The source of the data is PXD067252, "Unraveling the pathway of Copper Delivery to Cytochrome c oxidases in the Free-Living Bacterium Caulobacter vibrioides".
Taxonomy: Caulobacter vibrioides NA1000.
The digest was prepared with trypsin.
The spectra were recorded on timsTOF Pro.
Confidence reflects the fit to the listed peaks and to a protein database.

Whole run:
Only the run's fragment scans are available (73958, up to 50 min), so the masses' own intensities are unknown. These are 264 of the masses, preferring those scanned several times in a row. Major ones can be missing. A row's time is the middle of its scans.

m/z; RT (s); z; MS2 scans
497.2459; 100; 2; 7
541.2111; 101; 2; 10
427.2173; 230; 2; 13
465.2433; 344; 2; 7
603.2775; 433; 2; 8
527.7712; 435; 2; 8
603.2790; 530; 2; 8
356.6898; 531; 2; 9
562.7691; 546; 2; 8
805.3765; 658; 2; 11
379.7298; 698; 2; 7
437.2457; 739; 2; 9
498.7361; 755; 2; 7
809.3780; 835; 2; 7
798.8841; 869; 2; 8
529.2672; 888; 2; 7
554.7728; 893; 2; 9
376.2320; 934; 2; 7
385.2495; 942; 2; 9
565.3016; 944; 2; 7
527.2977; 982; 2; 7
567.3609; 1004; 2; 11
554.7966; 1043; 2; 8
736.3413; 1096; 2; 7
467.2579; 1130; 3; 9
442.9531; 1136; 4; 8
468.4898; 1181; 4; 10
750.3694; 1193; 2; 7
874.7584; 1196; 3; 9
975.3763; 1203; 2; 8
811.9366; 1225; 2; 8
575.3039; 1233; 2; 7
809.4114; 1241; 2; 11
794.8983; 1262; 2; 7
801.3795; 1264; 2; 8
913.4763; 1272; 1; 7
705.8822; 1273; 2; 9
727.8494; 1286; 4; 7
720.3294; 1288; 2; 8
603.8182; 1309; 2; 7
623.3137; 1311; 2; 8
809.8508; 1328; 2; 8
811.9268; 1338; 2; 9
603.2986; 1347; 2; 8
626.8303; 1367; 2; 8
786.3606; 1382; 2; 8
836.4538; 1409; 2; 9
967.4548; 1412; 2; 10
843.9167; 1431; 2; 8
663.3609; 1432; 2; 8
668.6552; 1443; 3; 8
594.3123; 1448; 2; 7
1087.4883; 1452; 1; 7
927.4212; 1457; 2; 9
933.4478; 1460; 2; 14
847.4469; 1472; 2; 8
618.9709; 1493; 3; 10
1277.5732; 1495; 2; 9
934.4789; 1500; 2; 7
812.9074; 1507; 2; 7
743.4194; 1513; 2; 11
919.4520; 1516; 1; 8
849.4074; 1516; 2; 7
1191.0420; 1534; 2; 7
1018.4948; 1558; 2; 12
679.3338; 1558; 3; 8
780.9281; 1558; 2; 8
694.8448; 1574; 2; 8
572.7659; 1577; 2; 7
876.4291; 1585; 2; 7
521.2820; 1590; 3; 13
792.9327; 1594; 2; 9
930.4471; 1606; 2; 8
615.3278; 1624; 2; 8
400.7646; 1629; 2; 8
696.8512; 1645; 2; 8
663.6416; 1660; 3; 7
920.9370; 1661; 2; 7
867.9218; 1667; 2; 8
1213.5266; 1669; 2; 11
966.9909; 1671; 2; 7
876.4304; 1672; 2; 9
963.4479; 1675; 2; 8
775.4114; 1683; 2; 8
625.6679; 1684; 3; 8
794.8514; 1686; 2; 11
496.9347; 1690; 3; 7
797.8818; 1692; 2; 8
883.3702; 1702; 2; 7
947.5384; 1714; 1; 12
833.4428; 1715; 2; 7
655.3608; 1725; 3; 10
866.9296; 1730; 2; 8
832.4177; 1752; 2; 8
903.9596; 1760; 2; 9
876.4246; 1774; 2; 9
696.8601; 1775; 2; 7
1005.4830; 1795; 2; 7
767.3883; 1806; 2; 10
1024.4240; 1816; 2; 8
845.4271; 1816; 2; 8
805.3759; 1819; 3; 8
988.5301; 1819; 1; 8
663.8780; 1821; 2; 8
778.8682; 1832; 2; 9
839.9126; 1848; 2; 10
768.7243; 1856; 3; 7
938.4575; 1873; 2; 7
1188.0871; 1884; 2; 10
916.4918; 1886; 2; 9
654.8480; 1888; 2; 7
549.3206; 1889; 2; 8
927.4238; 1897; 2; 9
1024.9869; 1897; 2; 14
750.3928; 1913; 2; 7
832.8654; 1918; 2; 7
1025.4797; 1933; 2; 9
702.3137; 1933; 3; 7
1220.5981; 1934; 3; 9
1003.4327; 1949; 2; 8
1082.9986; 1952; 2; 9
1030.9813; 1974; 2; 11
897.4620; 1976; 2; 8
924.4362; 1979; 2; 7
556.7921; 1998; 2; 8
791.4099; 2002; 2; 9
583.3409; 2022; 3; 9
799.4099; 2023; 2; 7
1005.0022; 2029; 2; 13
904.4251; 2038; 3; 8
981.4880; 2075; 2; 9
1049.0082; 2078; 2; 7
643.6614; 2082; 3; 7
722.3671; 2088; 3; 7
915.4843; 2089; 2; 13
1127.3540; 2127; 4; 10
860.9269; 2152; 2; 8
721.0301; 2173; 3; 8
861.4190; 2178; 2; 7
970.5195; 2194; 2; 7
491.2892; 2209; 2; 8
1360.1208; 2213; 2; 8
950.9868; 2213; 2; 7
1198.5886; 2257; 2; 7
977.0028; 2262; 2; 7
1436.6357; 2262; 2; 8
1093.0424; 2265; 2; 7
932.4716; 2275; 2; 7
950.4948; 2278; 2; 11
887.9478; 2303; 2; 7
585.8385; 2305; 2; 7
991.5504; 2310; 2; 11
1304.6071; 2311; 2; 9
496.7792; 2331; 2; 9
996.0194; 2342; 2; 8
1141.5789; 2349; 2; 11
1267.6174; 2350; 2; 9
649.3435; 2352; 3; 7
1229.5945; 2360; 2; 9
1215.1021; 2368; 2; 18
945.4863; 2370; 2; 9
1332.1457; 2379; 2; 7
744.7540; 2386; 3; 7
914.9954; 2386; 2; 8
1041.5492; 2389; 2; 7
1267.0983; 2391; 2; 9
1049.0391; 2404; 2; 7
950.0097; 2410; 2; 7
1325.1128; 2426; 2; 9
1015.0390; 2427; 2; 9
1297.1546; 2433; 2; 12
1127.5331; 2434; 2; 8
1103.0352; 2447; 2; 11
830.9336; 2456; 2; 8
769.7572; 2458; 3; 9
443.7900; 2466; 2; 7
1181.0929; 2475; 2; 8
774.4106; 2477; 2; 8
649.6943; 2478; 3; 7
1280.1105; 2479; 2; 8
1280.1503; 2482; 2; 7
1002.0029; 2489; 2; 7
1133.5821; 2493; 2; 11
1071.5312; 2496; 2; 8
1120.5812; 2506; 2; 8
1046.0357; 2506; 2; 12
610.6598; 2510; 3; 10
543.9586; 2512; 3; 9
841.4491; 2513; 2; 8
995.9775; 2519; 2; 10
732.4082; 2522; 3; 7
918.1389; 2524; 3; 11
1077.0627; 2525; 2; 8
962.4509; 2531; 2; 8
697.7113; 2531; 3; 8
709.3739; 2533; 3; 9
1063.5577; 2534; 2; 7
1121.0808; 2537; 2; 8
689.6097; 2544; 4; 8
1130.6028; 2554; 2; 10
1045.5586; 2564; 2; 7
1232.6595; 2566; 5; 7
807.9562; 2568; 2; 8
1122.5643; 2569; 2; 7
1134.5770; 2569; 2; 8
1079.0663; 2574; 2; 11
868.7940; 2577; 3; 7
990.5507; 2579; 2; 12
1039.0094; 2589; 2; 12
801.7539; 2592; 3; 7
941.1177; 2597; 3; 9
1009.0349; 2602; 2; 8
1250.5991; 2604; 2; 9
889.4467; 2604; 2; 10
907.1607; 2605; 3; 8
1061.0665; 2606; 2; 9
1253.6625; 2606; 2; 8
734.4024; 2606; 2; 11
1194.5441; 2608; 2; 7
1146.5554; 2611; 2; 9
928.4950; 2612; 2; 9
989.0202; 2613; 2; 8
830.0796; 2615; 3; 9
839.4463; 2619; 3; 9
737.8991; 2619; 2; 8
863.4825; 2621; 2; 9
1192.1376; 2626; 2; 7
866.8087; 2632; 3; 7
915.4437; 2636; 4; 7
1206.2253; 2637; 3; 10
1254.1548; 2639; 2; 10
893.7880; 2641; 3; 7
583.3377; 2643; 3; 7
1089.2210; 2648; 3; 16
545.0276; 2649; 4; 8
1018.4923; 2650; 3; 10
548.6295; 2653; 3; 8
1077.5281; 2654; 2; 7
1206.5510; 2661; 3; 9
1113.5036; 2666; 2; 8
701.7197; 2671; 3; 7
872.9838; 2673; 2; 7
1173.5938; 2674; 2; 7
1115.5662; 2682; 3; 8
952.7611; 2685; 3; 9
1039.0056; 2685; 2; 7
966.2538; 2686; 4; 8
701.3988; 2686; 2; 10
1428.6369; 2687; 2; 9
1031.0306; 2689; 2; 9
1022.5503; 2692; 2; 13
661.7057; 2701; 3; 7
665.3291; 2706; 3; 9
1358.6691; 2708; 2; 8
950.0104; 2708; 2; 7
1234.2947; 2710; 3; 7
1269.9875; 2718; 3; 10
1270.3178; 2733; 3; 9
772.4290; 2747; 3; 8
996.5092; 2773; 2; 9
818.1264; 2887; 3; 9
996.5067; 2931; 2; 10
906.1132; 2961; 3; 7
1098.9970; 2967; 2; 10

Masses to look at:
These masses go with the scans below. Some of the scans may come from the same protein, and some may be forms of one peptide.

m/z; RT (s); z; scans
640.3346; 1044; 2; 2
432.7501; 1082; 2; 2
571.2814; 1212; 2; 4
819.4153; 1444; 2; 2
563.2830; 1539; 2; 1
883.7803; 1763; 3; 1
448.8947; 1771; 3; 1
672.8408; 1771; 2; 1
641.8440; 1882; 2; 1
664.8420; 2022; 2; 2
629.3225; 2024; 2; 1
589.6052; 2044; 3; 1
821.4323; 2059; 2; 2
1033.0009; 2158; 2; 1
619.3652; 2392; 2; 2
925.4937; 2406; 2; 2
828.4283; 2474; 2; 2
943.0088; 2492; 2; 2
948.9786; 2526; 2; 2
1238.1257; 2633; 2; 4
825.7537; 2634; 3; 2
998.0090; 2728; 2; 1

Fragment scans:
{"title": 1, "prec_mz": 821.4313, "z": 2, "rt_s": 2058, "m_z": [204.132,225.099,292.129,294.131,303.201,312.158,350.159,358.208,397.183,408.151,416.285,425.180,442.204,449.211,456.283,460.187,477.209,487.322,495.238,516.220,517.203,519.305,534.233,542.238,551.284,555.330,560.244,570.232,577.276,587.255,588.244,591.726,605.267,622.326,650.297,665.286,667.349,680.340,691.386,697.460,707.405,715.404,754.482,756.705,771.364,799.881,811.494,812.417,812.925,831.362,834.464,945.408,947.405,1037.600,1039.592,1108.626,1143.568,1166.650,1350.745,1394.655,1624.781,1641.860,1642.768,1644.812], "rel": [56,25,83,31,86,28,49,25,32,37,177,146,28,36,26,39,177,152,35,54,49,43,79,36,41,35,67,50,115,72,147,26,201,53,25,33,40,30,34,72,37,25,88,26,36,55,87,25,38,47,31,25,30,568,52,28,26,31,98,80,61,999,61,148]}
Interpretation: YQGQGAPEGGPIALVGK
Match confidence: secure
Labelled peaks: 204.132 is y2, 292.129 is b2, 303.201 is y3, 416.285 is y4, 449.211 is a4, 460.187 is b4-17, 477.209 is b4, 487.322 is y5, 516.220 is b5-18, 517.203 is b5-17, 519.305 is y11^2+, 534.233 is b5, 551.284 is int PEGGPI, 577.276 is a6, 587.255 is b6-18, 588.244 is b6-17, 605.267 is b6, 667.349 is y15-17^2+, 697.460 is y7, 754.482 is y8, 811.494 is y9, 812.417 is prec-18^2+, 812.925 is prec-17^2+, 831.362 is b8, 945.408 is b10, 1037.600 is y11, 1108.626 is y12, 1350.745 is y15, 1641.860 is prec

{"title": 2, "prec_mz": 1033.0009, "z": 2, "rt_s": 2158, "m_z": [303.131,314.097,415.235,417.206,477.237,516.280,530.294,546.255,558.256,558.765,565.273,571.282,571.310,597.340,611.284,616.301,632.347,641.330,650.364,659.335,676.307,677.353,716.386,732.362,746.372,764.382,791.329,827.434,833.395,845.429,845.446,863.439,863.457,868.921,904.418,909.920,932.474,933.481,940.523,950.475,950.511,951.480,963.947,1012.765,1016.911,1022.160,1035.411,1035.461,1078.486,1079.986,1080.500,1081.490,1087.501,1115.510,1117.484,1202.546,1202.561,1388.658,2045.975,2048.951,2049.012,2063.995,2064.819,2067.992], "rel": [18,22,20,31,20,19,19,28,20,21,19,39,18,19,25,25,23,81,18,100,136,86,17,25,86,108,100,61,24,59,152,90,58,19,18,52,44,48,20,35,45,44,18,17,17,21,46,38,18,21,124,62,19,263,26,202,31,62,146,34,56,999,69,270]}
Interpretation: FVTESLSVSPQVDPADM[+15.9949]AR
Match confidence: probable
Labelled peaks: 477.237 is b4, 546.255 is b5-18, 558.256 is y10^2+, 659.335 is b6-18, 676.307 is y6, 677.353 is b6, 746.372 is b7-18, 764.382 is b7, 791.329 is y7, 845.446 is b8-18, 863.457 is b8, 909.920 is y17^2+, 932.474 is b9-18, 933.481 is b9-18 M+1, 950.475 is b9, 1115.510 is y10, 1202.546 is y11, 1388.658 is y13

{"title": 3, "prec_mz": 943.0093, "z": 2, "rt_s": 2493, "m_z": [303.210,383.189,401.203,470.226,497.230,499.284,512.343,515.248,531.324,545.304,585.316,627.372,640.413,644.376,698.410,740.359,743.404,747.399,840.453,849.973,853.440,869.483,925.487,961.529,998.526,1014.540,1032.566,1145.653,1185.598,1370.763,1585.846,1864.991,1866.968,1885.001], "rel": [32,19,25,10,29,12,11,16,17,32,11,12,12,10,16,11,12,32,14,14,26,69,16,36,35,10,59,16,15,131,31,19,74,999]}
Interpretation: not identified

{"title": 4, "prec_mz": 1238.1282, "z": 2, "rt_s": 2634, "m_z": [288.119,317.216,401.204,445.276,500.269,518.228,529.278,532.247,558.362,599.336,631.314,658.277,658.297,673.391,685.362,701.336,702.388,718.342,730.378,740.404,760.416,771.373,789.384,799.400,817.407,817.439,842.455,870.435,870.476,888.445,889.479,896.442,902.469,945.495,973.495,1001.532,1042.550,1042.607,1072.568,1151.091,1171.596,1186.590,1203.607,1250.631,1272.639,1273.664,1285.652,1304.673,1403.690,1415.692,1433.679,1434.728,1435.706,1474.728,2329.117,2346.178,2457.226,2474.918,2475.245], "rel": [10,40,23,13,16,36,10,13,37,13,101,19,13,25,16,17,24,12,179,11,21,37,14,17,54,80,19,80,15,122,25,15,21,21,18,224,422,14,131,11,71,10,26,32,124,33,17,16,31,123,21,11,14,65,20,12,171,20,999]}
Interpretation: MVTGELVSAIAMTEPGAGSDLQGIK
Match confidence: secure
Labelled peaks: 288.119 is int TGE, 317.216 is y3, 401.204 is int TGEL, 445.276 is y4, 518.228 is b5, 558.362 is y5, 631.314 is b6, 673.391 is y6, 702.388 is a7, 730.378 is b7, 760.416 is y7, 799.400 is b8-18, 817.407 is b8, 817.439 is y8, 870.435 is b9-18, 870.476 is y9-18, 888.445 is b9, 945.495 is y10, 1001.532 is b10, 1042.550 is y11, 1072.568 is b11, 1171.596 is y12, 1203.607 is b12, 1272.639 is y13, 1304.673 is b13, 1403.690 is y14, 1415.692 is b14-18, 1433.679 is b14, 1474.728 is y15, 2329.117 is b24, 2475.245 is prec

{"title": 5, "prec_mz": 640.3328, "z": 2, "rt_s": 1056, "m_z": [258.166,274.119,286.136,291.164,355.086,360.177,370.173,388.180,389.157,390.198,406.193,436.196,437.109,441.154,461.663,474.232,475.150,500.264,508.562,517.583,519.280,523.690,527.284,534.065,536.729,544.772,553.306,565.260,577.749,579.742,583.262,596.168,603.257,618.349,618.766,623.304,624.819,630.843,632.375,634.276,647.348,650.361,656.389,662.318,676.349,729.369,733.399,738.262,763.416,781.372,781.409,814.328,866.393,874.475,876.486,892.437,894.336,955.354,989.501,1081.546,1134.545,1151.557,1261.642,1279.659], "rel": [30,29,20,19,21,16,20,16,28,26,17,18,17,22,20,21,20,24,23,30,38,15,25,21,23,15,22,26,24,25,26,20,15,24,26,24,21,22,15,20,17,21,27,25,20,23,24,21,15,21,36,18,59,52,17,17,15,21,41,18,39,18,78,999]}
Interpretation: KAGNQYVIN[+0.9840]GSK
Match confidence: favoured
Labelled peaks: 291.164 is y3, 388.180 is y4-18, 406.193 is y4, 519.280 is y5, 618.349 is y6, 662.318 is b6, 781.409 is y7, 874.475 is b8, 892.437 is y8-17, 989.501 is b9, 1134.545 is y11-17, 1151.557 is y11, 1279.659 is prec

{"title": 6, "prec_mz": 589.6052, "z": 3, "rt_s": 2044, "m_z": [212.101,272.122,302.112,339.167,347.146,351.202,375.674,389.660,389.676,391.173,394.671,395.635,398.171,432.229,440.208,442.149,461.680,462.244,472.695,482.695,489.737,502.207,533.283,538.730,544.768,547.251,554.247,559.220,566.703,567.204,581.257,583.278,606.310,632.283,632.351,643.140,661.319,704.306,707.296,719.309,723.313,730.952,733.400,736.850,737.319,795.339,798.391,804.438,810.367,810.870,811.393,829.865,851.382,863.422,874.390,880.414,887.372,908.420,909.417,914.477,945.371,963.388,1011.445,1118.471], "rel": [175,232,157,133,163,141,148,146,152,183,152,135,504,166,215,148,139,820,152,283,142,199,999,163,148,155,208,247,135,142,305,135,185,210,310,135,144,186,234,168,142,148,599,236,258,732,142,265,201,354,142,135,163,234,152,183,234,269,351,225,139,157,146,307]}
Interpretation: FFDEHASEATVATWR
Match confidence: probable
Labelled peaks: 462.244 is y3, 533.283 is y4, 632.351 is y5, 733.400 is y6, 736.850 is y13^2+, 804.438 is y7, 810.367 is y14^2+, 810.870 is y14^2+ M+1, 945.371 is b8-18, 963.388 is b8

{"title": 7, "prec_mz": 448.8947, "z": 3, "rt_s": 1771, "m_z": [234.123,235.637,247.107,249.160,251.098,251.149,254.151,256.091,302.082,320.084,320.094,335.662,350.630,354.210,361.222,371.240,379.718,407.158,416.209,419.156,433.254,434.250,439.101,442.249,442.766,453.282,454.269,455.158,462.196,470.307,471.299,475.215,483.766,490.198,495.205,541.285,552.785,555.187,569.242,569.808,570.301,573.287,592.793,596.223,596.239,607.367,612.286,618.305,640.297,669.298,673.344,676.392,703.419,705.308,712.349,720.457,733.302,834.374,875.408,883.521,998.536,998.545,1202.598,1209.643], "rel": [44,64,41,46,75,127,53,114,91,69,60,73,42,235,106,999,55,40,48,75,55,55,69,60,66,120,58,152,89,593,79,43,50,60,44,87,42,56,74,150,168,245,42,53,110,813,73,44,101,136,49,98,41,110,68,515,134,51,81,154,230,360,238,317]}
Interpretation: AAGM[+15.9949]DYLHVPVR
Match confidence: secure
Labelled peaks: 251.149 is int LH, 320.094 is int GM[+15.9949]D, 354.210 is y3-17, 371.240 is y3, 433.254 is int HVPV, 453.282 is y4-17, 470.307 is y4, 573.287 is y9^2+, 592.793 is y10-18^2+, 607.367 is y5, 703.419 is y6-17, 720.457 is y6, 883.521 is y7, 998.545 is y8, 1202.598 is y10, 1209.643 is y11-64

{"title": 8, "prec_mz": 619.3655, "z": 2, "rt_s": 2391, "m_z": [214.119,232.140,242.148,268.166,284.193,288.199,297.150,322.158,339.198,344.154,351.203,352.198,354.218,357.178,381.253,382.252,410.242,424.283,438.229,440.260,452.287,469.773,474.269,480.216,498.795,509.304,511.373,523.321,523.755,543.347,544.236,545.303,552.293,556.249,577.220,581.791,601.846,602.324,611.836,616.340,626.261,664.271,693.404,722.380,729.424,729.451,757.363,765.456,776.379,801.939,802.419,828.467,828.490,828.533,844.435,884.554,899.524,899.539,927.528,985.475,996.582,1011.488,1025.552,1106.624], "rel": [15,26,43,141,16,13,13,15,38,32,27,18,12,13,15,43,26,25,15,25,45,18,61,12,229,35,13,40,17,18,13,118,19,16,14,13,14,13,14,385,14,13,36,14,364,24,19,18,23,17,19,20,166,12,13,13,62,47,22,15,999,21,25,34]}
Interpretation: LQPAVLAALEGR
Match confidence: secure
Labelled peaks: 232.140 is y2, 242.148 is b2, 268.166 is int PAV, 339.198 is b3, 344.154 is y3-17, 410.242 is b4, 452.287 is int PAVLA, 474.269 is y4, 498.795 is y10^2+, 509.304 is b5, 523.321 is int PAVLAA, 545.303 is y5, 616.340 is y6, 729.424 is y7, 828.490 is y8, 899.524 is y9, 996.582 is y10, 1106.624 is y11-18

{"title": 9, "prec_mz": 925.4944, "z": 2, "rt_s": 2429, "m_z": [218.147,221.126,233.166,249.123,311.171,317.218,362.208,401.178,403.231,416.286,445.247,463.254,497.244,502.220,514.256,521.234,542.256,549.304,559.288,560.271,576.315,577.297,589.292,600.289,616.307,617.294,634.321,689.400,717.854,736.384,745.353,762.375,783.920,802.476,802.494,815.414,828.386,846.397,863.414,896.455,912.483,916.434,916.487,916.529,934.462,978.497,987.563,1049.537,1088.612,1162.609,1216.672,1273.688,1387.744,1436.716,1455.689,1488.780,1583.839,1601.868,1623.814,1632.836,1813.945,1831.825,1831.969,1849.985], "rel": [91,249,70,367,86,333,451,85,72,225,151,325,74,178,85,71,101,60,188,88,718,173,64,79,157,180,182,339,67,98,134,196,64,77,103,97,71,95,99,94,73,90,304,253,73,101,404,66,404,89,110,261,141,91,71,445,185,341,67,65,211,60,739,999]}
Interpretation: TFITNGQTANLIC[+57.0215]VVAK
Match confidence: secure
Labelled peaks: 218.147 is y2, 221.126 is a2, 249.123 is b2, 317.218 is y3, 362.208 is b3, 401.178 is int TNGQ, 416.286 is y4, 445.247 is b4-18, 463.254 is b4, 549.304 is a5, 559.288 is b5-18, 560.271 is b5-17, 576.315 is y5, 577.297 is b5, 616.307 is b6-18, 617.294 is b6-17, 634.321 is b6, 689.400 is y6, 736.384 is y14-17^2+, 745.353 is b7-17, 762.375 is b7, 846.397 is b8-17, 863.414 is b8, 916.487 is prec-18^2+, 916.529 is y8, 934.462 is b9, 987.563 is y9, 1088.612 is y10, 1216.672 is y11, 1273.688 is y12, 1387.744 is y13, 1488.780 is y14, 1583.839 is y15-18, 1601.868 is y15, 1632.836 is b15, 1849.985 is prec

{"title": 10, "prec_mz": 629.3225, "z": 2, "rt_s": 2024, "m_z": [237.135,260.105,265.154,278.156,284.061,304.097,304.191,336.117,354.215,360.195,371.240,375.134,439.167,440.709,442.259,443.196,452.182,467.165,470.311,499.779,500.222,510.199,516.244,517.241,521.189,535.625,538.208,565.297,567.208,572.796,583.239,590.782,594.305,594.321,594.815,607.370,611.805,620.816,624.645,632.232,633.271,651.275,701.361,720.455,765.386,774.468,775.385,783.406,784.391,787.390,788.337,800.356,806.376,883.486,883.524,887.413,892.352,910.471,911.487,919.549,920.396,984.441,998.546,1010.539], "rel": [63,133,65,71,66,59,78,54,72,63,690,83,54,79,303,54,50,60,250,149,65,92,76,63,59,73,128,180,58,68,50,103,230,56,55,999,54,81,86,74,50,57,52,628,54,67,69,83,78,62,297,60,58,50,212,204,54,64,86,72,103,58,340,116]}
Against scan 7, this peptide measures about 87.03 Da lighter. Shared peaks include scan 7's y3, y4, y5, y6, y7 and y8.
Interpretation: AGMDYLHVPVR
Match confidence: secure
Labelled peaks: 237.135 is int HV, 260.105 is b3, 304.097 is int GMD, 304.191 is y5^2+, 354.215 is y3-17, 371.240 is y3, 375.134 is b4, 442.259 is y7^2+, 467.165 is int GMDY, 470.311 is y4, 499.779 is y8^2+, 565.297 is y9^2+, 607.370 is y5, 620.816 is prec-17^2+, 633.271 is b6-18, 651.275 is b6, 720.455 is y6, 788.337 is b7, 883.524 is y7, 887.413 is b8, 984.441 is b9, 998.546 is y8

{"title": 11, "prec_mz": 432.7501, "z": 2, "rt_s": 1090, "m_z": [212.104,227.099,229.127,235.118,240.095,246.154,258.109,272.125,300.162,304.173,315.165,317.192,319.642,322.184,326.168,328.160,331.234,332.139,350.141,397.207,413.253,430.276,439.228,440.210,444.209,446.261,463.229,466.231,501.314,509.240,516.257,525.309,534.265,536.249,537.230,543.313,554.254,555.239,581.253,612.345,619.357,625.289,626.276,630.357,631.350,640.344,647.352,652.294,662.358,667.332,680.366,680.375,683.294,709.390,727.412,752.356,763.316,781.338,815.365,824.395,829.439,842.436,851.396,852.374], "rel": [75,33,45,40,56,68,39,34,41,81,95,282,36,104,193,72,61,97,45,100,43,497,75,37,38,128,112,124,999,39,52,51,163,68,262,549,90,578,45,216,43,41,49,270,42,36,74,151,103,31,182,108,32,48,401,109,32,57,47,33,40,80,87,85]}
Interpretation: ALHPDLAK
Match confidence: secure
Labelled peaks: 304.173 is b3-18, 322.184 is b3, 331.234 is y3, 446.261 is y4, 516.257 is b5-18, 525.309 is y5-18, 534.265 is b5, 543.313 is y5, 619.357 is a6, 647.352 is b6, 662.358 is y6-18, 680.375 is y6
Likely interfering peptide: QEAKDPEALAAR (3+, m/z 433.56): 246.154 is y2, 258.109 is b2, 317.192 is y3, 430.276 is y4, 501.314 is y5, 630.357 is y6, 727.412 is y7, 842.436 is y8

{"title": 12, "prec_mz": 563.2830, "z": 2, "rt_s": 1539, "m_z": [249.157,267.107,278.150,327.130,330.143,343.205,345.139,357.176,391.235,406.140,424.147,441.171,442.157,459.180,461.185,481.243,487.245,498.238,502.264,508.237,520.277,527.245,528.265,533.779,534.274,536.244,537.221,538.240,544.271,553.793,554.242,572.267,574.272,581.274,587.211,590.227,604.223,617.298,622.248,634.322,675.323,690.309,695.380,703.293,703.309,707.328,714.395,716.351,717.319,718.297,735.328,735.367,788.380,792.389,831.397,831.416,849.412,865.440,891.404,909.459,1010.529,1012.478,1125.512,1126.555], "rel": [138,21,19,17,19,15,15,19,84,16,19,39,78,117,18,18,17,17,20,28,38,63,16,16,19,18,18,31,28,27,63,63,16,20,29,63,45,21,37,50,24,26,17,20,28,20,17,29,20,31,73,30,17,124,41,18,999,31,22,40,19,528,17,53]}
Interpretation: IYGGTNEIMK
Match confidence: secure
Labelled peaks: 249.157 is a2, 278.150 is y2, 327.130 is int TNE-18, 345.139 is int TNE, 357.176 is int NEI, 391.235 is y3, 502.264 is y4-18, 520.277 is y4, 617.298 is y5-17, 634.322 is y5, 717.319 is b7-18, 718.297 is b7-17, 735.328 is b7, 735.367 is y6, 792.389 is y7, 831.397 is b8-17, 849.412 is y8, 1012.478 is y9

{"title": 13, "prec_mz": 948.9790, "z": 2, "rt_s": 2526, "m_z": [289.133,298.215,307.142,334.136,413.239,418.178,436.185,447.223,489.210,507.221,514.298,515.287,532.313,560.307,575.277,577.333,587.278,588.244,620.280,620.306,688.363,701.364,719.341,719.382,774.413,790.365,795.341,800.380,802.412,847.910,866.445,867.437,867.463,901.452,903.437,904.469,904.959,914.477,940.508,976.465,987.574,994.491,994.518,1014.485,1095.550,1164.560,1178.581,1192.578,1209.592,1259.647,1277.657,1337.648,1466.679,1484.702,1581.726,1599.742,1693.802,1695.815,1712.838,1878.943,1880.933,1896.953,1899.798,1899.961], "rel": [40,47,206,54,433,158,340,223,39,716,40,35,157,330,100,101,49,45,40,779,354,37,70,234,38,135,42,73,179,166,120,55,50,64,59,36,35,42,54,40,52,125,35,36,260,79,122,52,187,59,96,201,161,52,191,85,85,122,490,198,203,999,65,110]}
Interpretation: AIIDFQNTQFVLAEC[+57.0215]K
Match confidence: secure
Labelled peaks: 289.133 is y2-18, 298.215 is b3, 307.142 is y2, 413.239 is b4, 418.178 is y3-18, 436.185 is y3, 489.210 is y4-18, 507.221 is y4, 532.313 is a5, 560.307 is b5, 620.306 is y5, 688.363 is b6, 701.364 is y6-18, 719.382 is y6, 774.413 is a7, 800.380 is y13^2+, 802.412 is b7, 847.910 is y14-18^2+, 866.445 is y7, 904.469 is y15-18^2+, 904.959 is y15-17^2+, 994.491 is y8, 1014.485 is b9-17, 1095.550 is y9, 1178.581 is b10, 1192.578 is y10-17, 1209.592 is y10, 1259.647 is b11-18, 1277.657 is b11, 1337.648 is y11, 1484.702 is y12, 1581.726 is y13-18, 1599.742 is y13, 1695.815 is y14-17, 1712.838 is y14, 1896.953 is prec

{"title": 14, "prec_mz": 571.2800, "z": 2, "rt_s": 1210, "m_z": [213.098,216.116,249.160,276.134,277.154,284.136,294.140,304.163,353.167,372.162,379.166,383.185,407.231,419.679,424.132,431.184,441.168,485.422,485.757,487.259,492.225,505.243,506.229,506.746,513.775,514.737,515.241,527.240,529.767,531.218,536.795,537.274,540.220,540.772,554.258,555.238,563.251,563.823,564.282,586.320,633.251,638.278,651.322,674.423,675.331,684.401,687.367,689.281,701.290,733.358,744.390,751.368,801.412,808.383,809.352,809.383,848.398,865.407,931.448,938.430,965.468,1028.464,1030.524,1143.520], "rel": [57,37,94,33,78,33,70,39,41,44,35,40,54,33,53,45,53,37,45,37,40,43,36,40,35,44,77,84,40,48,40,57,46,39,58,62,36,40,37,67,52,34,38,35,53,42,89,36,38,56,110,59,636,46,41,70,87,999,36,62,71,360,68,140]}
Relative to scan 12, the neutral mass is about 15.99 Da heavier. Shifted by that mass: that scan's y3 to 407.231, y6 to 751.368, y7 to 808.383, y8 to 865.407, y9 to 1028.464.
Interpretation: IYGGTNEIM[+15.9949]K
Match confidence: secure
Labelled peaks: 249.160 is a2, 276.134 is y2-18, 277.154 is b2, 407.231 is y3, 506.229 is y9-17^2+, 514.737 is y9^2+, 586.320 is y5-64, 687.367 is y6-64, 733.358 is y6-18, 744.390 is y7-64, 751.368 is y6, 801.412 is y8-64, 808.383 is y7, 865.407 is y8, 931.448 is b9-64, 1028.464 is y9

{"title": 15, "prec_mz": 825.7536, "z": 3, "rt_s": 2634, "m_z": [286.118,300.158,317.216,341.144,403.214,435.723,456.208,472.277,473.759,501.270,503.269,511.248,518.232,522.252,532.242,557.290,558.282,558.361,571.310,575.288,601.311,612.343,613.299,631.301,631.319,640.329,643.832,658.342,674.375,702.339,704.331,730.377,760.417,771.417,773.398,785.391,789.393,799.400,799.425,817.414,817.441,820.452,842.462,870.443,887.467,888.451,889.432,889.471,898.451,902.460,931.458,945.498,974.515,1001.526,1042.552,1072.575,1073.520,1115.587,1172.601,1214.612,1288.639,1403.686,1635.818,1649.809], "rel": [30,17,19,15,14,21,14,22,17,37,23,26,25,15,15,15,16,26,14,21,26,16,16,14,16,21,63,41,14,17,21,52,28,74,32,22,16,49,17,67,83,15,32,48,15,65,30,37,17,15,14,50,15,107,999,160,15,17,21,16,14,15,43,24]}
The same neutral mass as scan 4, in a different charge state and at about the same time. The peaks in common include that scan's b11, y3, y5, y7, y8, y10, y11 and y14.
Interpretation: MVTGELVSAIAMTEPGAGSDLQGIK
Match confidence: secure
Labelled peaks: 300.158 is int GEL, 317.216 is y3, 518.232 is b5, 558.361 is y5, 613.299 is b6-18, 631.319 is b6, 702.339 is y14^2+, 730.377 is b7, 760.417 is y7, 785.391 is y16-18^2+, 799.400 is b8-18, 799.425 is y8-18, 817.414 is b8, 817.441 is y8, 870.443 is b9-18, 888.451 is b9, 945.498 is y10, 1001.526 is b10, 1042.552 is y11, 1072.575 is b11, 1172.601 is y24^2+, 1403.686 is y14

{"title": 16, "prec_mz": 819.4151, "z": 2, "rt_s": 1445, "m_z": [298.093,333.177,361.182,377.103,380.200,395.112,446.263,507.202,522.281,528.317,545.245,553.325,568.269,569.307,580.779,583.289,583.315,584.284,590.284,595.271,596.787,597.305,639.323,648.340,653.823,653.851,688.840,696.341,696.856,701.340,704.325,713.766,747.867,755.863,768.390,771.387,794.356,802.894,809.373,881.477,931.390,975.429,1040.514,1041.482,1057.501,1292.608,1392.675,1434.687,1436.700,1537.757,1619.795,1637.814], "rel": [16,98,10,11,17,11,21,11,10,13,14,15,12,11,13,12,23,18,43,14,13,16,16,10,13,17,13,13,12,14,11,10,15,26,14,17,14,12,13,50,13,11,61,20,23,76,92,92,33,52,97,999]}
Interpretation: VFVNHC[+57.0215]IGQHLEGK
Match confidence: secure
Labelled peaks: 333.177 is y3, 446.263 is y4, 580.779 is y10-18^2+, 583.315 is y5, 596.787 is b10^2+, 597.305 is b5, 696.341 is y12^2+, 768.390 is y7, 881.477 is y8, 1292.608 is y11, 1434.687 is b12, 1637.814 is prec

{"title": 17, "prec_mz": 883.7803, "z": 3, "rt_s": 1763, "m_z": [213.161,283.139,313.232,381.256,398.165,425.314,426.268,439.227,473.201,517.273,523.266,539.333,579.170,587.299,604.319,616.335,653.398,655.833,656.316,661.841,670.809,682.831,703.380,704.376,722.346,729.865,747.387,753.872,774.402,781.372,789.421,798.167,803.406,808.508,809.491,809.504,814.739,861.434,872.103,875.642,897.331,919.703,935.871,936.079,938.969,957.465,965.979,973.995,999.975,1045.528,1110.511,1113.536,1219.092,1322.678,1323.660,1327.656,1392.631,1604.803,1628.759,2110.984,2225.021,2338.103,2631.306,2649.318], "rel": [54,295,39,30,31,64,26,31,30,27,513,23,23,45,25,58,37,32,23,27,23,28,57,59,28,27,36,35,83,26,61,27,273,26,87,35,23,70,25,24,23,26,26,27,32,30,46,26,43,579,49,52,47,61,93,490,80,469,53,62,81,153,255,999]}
Interpretation: VLVINNRPDGEDPGQPSSASVEAAAR
Match confidence: secure
Labelled peaks: 213.161 is b2, 283.139 is int PGQ, 398.165 is int DPGQ, 425.314 is b4, 517.273 is y5, 523.266 is y11^2+, 587.299 is y12^2+, 604.319 is b11^2+, 616.335 is y6, 653.398 is b6, 655.833 is y14-17^2+, 661.841 is b12^2+, 703.380 is y7, 729.865 is b14-18^2+, 774.402 is y8, 809.504 is b7, 861.434 is y9, 973.995 is b19^2+, 1045.528 is y11, 1219.092 is y24^2+, 1322.678 is b12, 1327.656 is y14, 1604.803 is b15, 1628.759 is y17, 2110.984 is y21, 2225.021 is y22, 2338.103 is y23, 2649.318 is prec

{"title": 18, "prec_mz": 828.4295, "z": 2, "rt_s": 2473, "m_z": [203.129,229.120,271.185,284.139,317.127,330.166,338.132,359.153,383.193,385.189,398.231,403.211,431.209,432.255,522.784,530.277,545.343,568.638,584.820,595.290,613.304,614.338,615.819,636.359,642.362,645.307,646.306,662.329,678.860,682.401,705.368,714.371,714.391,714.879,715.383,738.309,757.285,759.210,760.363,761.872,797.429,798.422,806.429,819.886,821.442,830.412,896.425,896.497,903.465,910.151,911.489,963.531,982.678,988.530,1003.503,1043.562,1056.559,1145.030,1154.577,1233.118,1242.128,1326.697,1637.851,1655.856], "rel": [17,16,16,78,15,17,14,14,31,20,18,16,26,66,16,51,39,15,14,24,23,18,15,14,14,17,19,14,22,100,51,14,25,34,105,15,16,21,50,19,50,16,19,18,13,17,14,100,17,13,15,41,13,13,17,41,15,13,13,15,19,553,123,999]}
Interpretation: VETPWFVDHLSLGR
Match confidence: secure
Labelled peaks: 229.120 is b2, 330.166 is b3, 385.189 is int TPW, 431.209 is int PWF, 432.255 is y4, 530.277 is int PWFV, 545.343 is y5, 595.290 is b5-18, 613.304 is b5, 645.307 is int PWFVD, 682.401 is y6, 705.368 is y12-18^2+, 714.371 is y12^2+, 760.363 is b6, 797.429 is y7, 896.497 is y8, 1043.562 is y9, 1326.697 is y11, 1655.856 is prec

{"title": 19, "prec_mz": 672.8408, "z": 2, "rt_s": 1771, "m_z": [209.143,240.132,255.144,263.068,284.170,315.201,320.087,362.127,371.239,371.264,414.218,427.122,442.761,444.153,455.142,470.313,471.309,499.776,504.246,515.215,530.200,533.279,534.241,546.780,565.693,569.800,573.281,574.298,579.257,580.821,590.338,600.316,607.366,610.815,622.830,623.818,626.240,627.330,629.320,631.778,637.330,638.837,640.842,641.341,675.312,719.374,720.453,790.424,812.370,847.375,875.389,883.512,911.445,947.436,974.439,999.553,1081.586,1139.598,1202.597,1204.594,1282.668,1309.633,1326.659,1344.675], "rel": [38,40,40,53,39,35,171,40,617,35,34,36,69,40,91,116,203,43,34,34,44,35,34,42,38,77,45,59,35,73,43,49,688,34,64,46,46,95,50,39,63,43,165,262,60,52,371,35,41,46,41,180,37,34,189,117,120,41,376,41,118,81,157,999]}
The same neutral mass as scan 7, in a different charge state and at about the same time. Recurring here: that scan's y3, y4, y5, y6, y7, y9^2+ and y10.
Interpretation: AAGM[+15.9949]DYLHVPVR
Match confidence: secure
Labelled peaks: 371.239 is y3, 444.153 is b5-18, 470.313 is y4, 499.776 is y8^2+, 573.281 is y9^2+, 590.338 is y5-17, 607.366 is y5, 637.330 is y11^2+, 640.842 is prec-64^2+, 720.453 is y6, 883.512 is y7, 974.439 is b9, 1202.597 is y10, 1344.675 is prec

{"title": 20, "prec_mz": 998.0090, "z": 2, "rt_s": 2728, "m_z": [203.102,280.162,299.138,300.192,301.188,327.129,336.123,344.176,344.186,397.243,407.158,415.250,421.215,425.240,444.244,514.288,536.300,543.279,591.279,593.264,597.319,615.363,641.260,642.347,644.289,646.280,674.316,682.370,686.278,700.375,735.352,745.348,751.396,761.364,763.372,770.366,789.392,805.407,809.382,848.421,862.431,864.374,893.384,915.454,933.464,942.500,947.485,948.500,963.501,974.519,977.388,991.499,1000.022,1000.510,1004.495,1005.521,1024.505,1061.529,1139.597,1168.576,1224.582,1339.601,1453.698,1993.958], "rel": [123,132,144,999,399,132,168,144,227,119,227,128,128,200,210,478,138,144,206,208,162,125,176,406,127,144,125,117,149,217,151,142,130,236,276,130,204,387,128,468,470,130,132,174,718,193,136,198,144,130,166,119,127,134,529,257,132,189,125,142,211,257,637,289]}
Interpretation: ETLVAQGYAAGYDLSGVLPA
Match confidence: secure
Labelled peaks: 203.102 is a2, 300.192 is y3, 344.186 is b3, 407.158 is int AGYD, 425.240 is b4-18, 514.288 is b5, 642.347 is b6, 862.431 is b8, 915.454 is b9-18, 933.464 is b9, 991.499 is y10, 1004.495 is b10, 1061.529 is b11, 1224.582 is b12, 1339.601 is b13

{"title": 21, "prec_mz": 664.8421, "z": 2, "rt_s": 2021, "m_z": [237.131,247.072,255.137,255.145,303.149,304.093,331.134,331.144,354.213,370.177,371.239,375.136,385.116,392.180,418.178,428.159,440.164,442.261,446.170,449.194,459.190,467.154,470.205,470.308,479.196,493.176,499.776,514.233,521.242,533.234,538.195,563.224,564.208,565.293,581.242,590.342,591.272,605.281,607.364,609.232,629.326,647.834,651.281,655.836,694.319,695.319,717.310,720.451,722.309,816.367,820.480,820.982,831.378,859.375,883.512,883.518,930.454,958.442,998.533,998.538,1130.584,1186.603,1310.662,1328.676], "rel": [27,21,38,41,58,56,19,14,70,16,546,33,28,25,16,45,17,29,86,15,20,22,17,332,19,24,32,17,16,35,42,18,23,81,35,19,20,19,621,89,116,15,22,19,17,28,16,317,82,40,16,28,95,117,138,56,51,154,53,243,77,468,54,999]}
Compared with scan 7, the neutral mass is about 15.99 Da lighter. Recurring here: scan 7's y3, y4, y5, y6, y7 and y8. Shifted by that mass, divided by the ion's charge: that scan's y9^2+ to 565.293, y10 to 1186.603.
Interpretation: AAGMDYLHVPVR
Match confidence: secure
Labelled peaks: 247.072 is int MD, 303.149 is a4, 304.093 is int GMD, 331.144 is b4, 354.213 is y3-17, 371.239 is y3, 375.136 is int AGMD, 392.180 is int DYL, 418.178 is a5, 428.159 is b5-18, 442.261 is y7^2+, 446.170 is b5, 470.308 is y4, 499.776 is y8^2+, 565.293 is y9^2+, 581.242 is a6, 590.342 is y5-17, 607.364 is y5, 609.232 is b6, 629.326 is y11^2+, 655.836 is prec-18^2+, 694.319 is a7, 720.451 is y6, 722.309 is b7, 831.378 is a8, 859.375 is b8, 883.518 is y7, 930.454 is a9, 958.442 is b9, 998.538 is y8, 1186.603 is y10, 1328.676 is prec

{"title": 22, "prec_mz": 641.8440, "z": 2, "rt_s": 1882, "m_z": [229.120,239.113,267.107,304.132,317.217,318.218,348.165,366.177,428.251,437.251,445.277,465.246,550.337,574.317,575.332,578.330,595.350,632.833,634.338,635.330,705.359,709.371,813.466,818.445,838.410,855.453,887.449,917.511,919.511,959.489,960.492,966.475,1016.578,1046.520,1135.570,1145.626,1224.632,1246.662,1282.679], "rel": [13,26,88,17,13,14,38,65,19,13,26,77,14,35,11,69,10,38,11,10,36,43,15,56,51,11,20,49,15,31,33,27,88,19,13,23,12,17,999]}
Interpretation: HEVVLMEQLGK
Match confidence: secure
Labelled peaks: 229.120 is int EV, 239.113 is a2, 267.107 is b2, 317.217 is y3, 348.165 is b3-18, 366.177 is b3, 428.251 is y4-17, 437.251 is a4, 445.277 is y4, 465.246 is b4, 550.337 is a5, 574.317 is y5, 578.330 is b5, 632.833 is prec-18^2+, 705.359 is y6, 709.371 is b6, 818.445 is y7, 838.410 is b7, 917.511 is y8, 966.475 is b8, 1016.578 is y9, 1145.626 is y10, 1282.679 is prec

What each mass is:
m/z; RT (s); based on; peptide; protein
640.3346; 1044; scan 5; KAGNQYVIN[+0.9840]GSK (uncertain); Acyl-[acyl-carrier-protein] dehydrogenase MbtN (A0A0H3C2N9), if the peptide is right
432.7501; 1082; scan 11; ALHPDLAK; Lumazine-binding domain protein (A0A0H3C5U5)
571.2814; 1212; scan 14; IYGGTNEIM[+15.9949]K; Acyl-[acyl-carrier-protein] dehydrogenase MbtN (A0A0H3C2N9)
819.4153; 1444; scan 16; VFVNHC[+57.0215]IGQHLEGK; Acyl-[acyl-carrier-protein] dehydrogenase MbtN (A0A0H3C2N9)
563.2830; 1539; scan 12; IYGGTNEIMK; Acyl-[acyl-carrier-protein] dehydrogenase MbtN (A0A0H3C2N9)
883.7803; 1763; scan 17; VLVINNRPDGEDPGQPSSASVEAAAR; Phosphatase (A0A0H3C6T6)
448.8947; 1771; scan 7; AAGM[+15.9949]DYLHVPVR; Phosphatase (A0A0H3C6T6)
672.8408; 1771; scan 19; AAGM[+15.9949]DYLHVPVR; Phosphatase (A0A0H3C6T6)
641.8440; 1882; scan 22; HEVVLMEQLGK; Acyl-[acyl-carrier-protein] dehydrogenase MbtN (A0A0H3C2N9)
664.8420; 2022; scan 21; AAGMDYLHVPVR; Phosphatase (A0A0H3C6T6)
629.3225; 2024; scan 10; AGMDYLHVPVR; Phosphatase (A0A0H3C6T6)
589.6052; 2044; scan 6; FFDEHASEATVATWR; Acyl-[acyl-carrier-protein] dehydrogenase MbtN (A0A0H3C2N9)
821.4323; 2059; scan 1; YQGQGAPEGGPIALVGK; pepA
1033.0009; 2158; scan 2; FVTESLSVSPQVDPADM[+15.9949]AR; Phosphatase (A0A0H3C6T6)
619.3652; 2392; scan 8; LQPAVLAALEGR; SWIM zinc finger family protein (A0A0H3CC00)
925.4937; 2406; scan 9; TFITNGQTANLIC[+57.0215]VVAK; Acyl-[acyl-carrier-protein] dehydrogenase MbtN (A0A0H3C2N9)
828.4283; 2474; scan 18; VETPWFVDHLSLGR; Lumazine-binding domain protein (A0A0H3C5U5)
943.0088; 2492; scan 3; no label; -
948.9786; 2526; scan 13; AIIDFQNTQFVLAEC[+57.0215]K; Acyl-[acyl-carrier-protein] dehydrogenase MbtN (A0A0H3C2N9)
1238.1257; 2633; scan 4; MVTGELVSAIAMTEPGAGSDLQGIK; Acyl-[acyl-carrier-protein] dehydrogenase MbtN (A0A0H3C2N9)
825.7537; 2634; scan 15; MVTGELVSAIAMTEPGAGSDLQGIK; Acyl-[acyl-carrier-protein] dehydrogenase MbtN (A0A0H3C2N9)
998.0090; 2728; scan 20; ETLVAQGYAAGYDLSGVLPA; Phosphatase (A0A0H3C6T6)

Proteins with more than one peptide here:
- Scans 2, 7, 10, 17, 19, 20 and 21: 5 peptides of Phosphatase (CCNA_00973, A0A0H3C6T6). These scans cover residues 6-24, 31-68 and 116-135 of its 135 residues.
- Scans 4, 6, 9, 12, 13, 14, 15, 16 and 22: 7 peptides of Acyl-[acyl-carrier-protein] dehydrogenase MbtN (CCNA_00077, A0A0H3C2N9). These scans cover residues 27-41, 77-87, 122-146, 163-179, 288-303, 311-324 and 375-384 of its 391 residues. Scan 5 may belong here too.
- Scans 11 and 18: 2 peptides of Lumazine-binding domain protein (CCNA_00889, A0A0H3C5U5). These scans cover residues 49-56 and 113-126 of its 147 residues.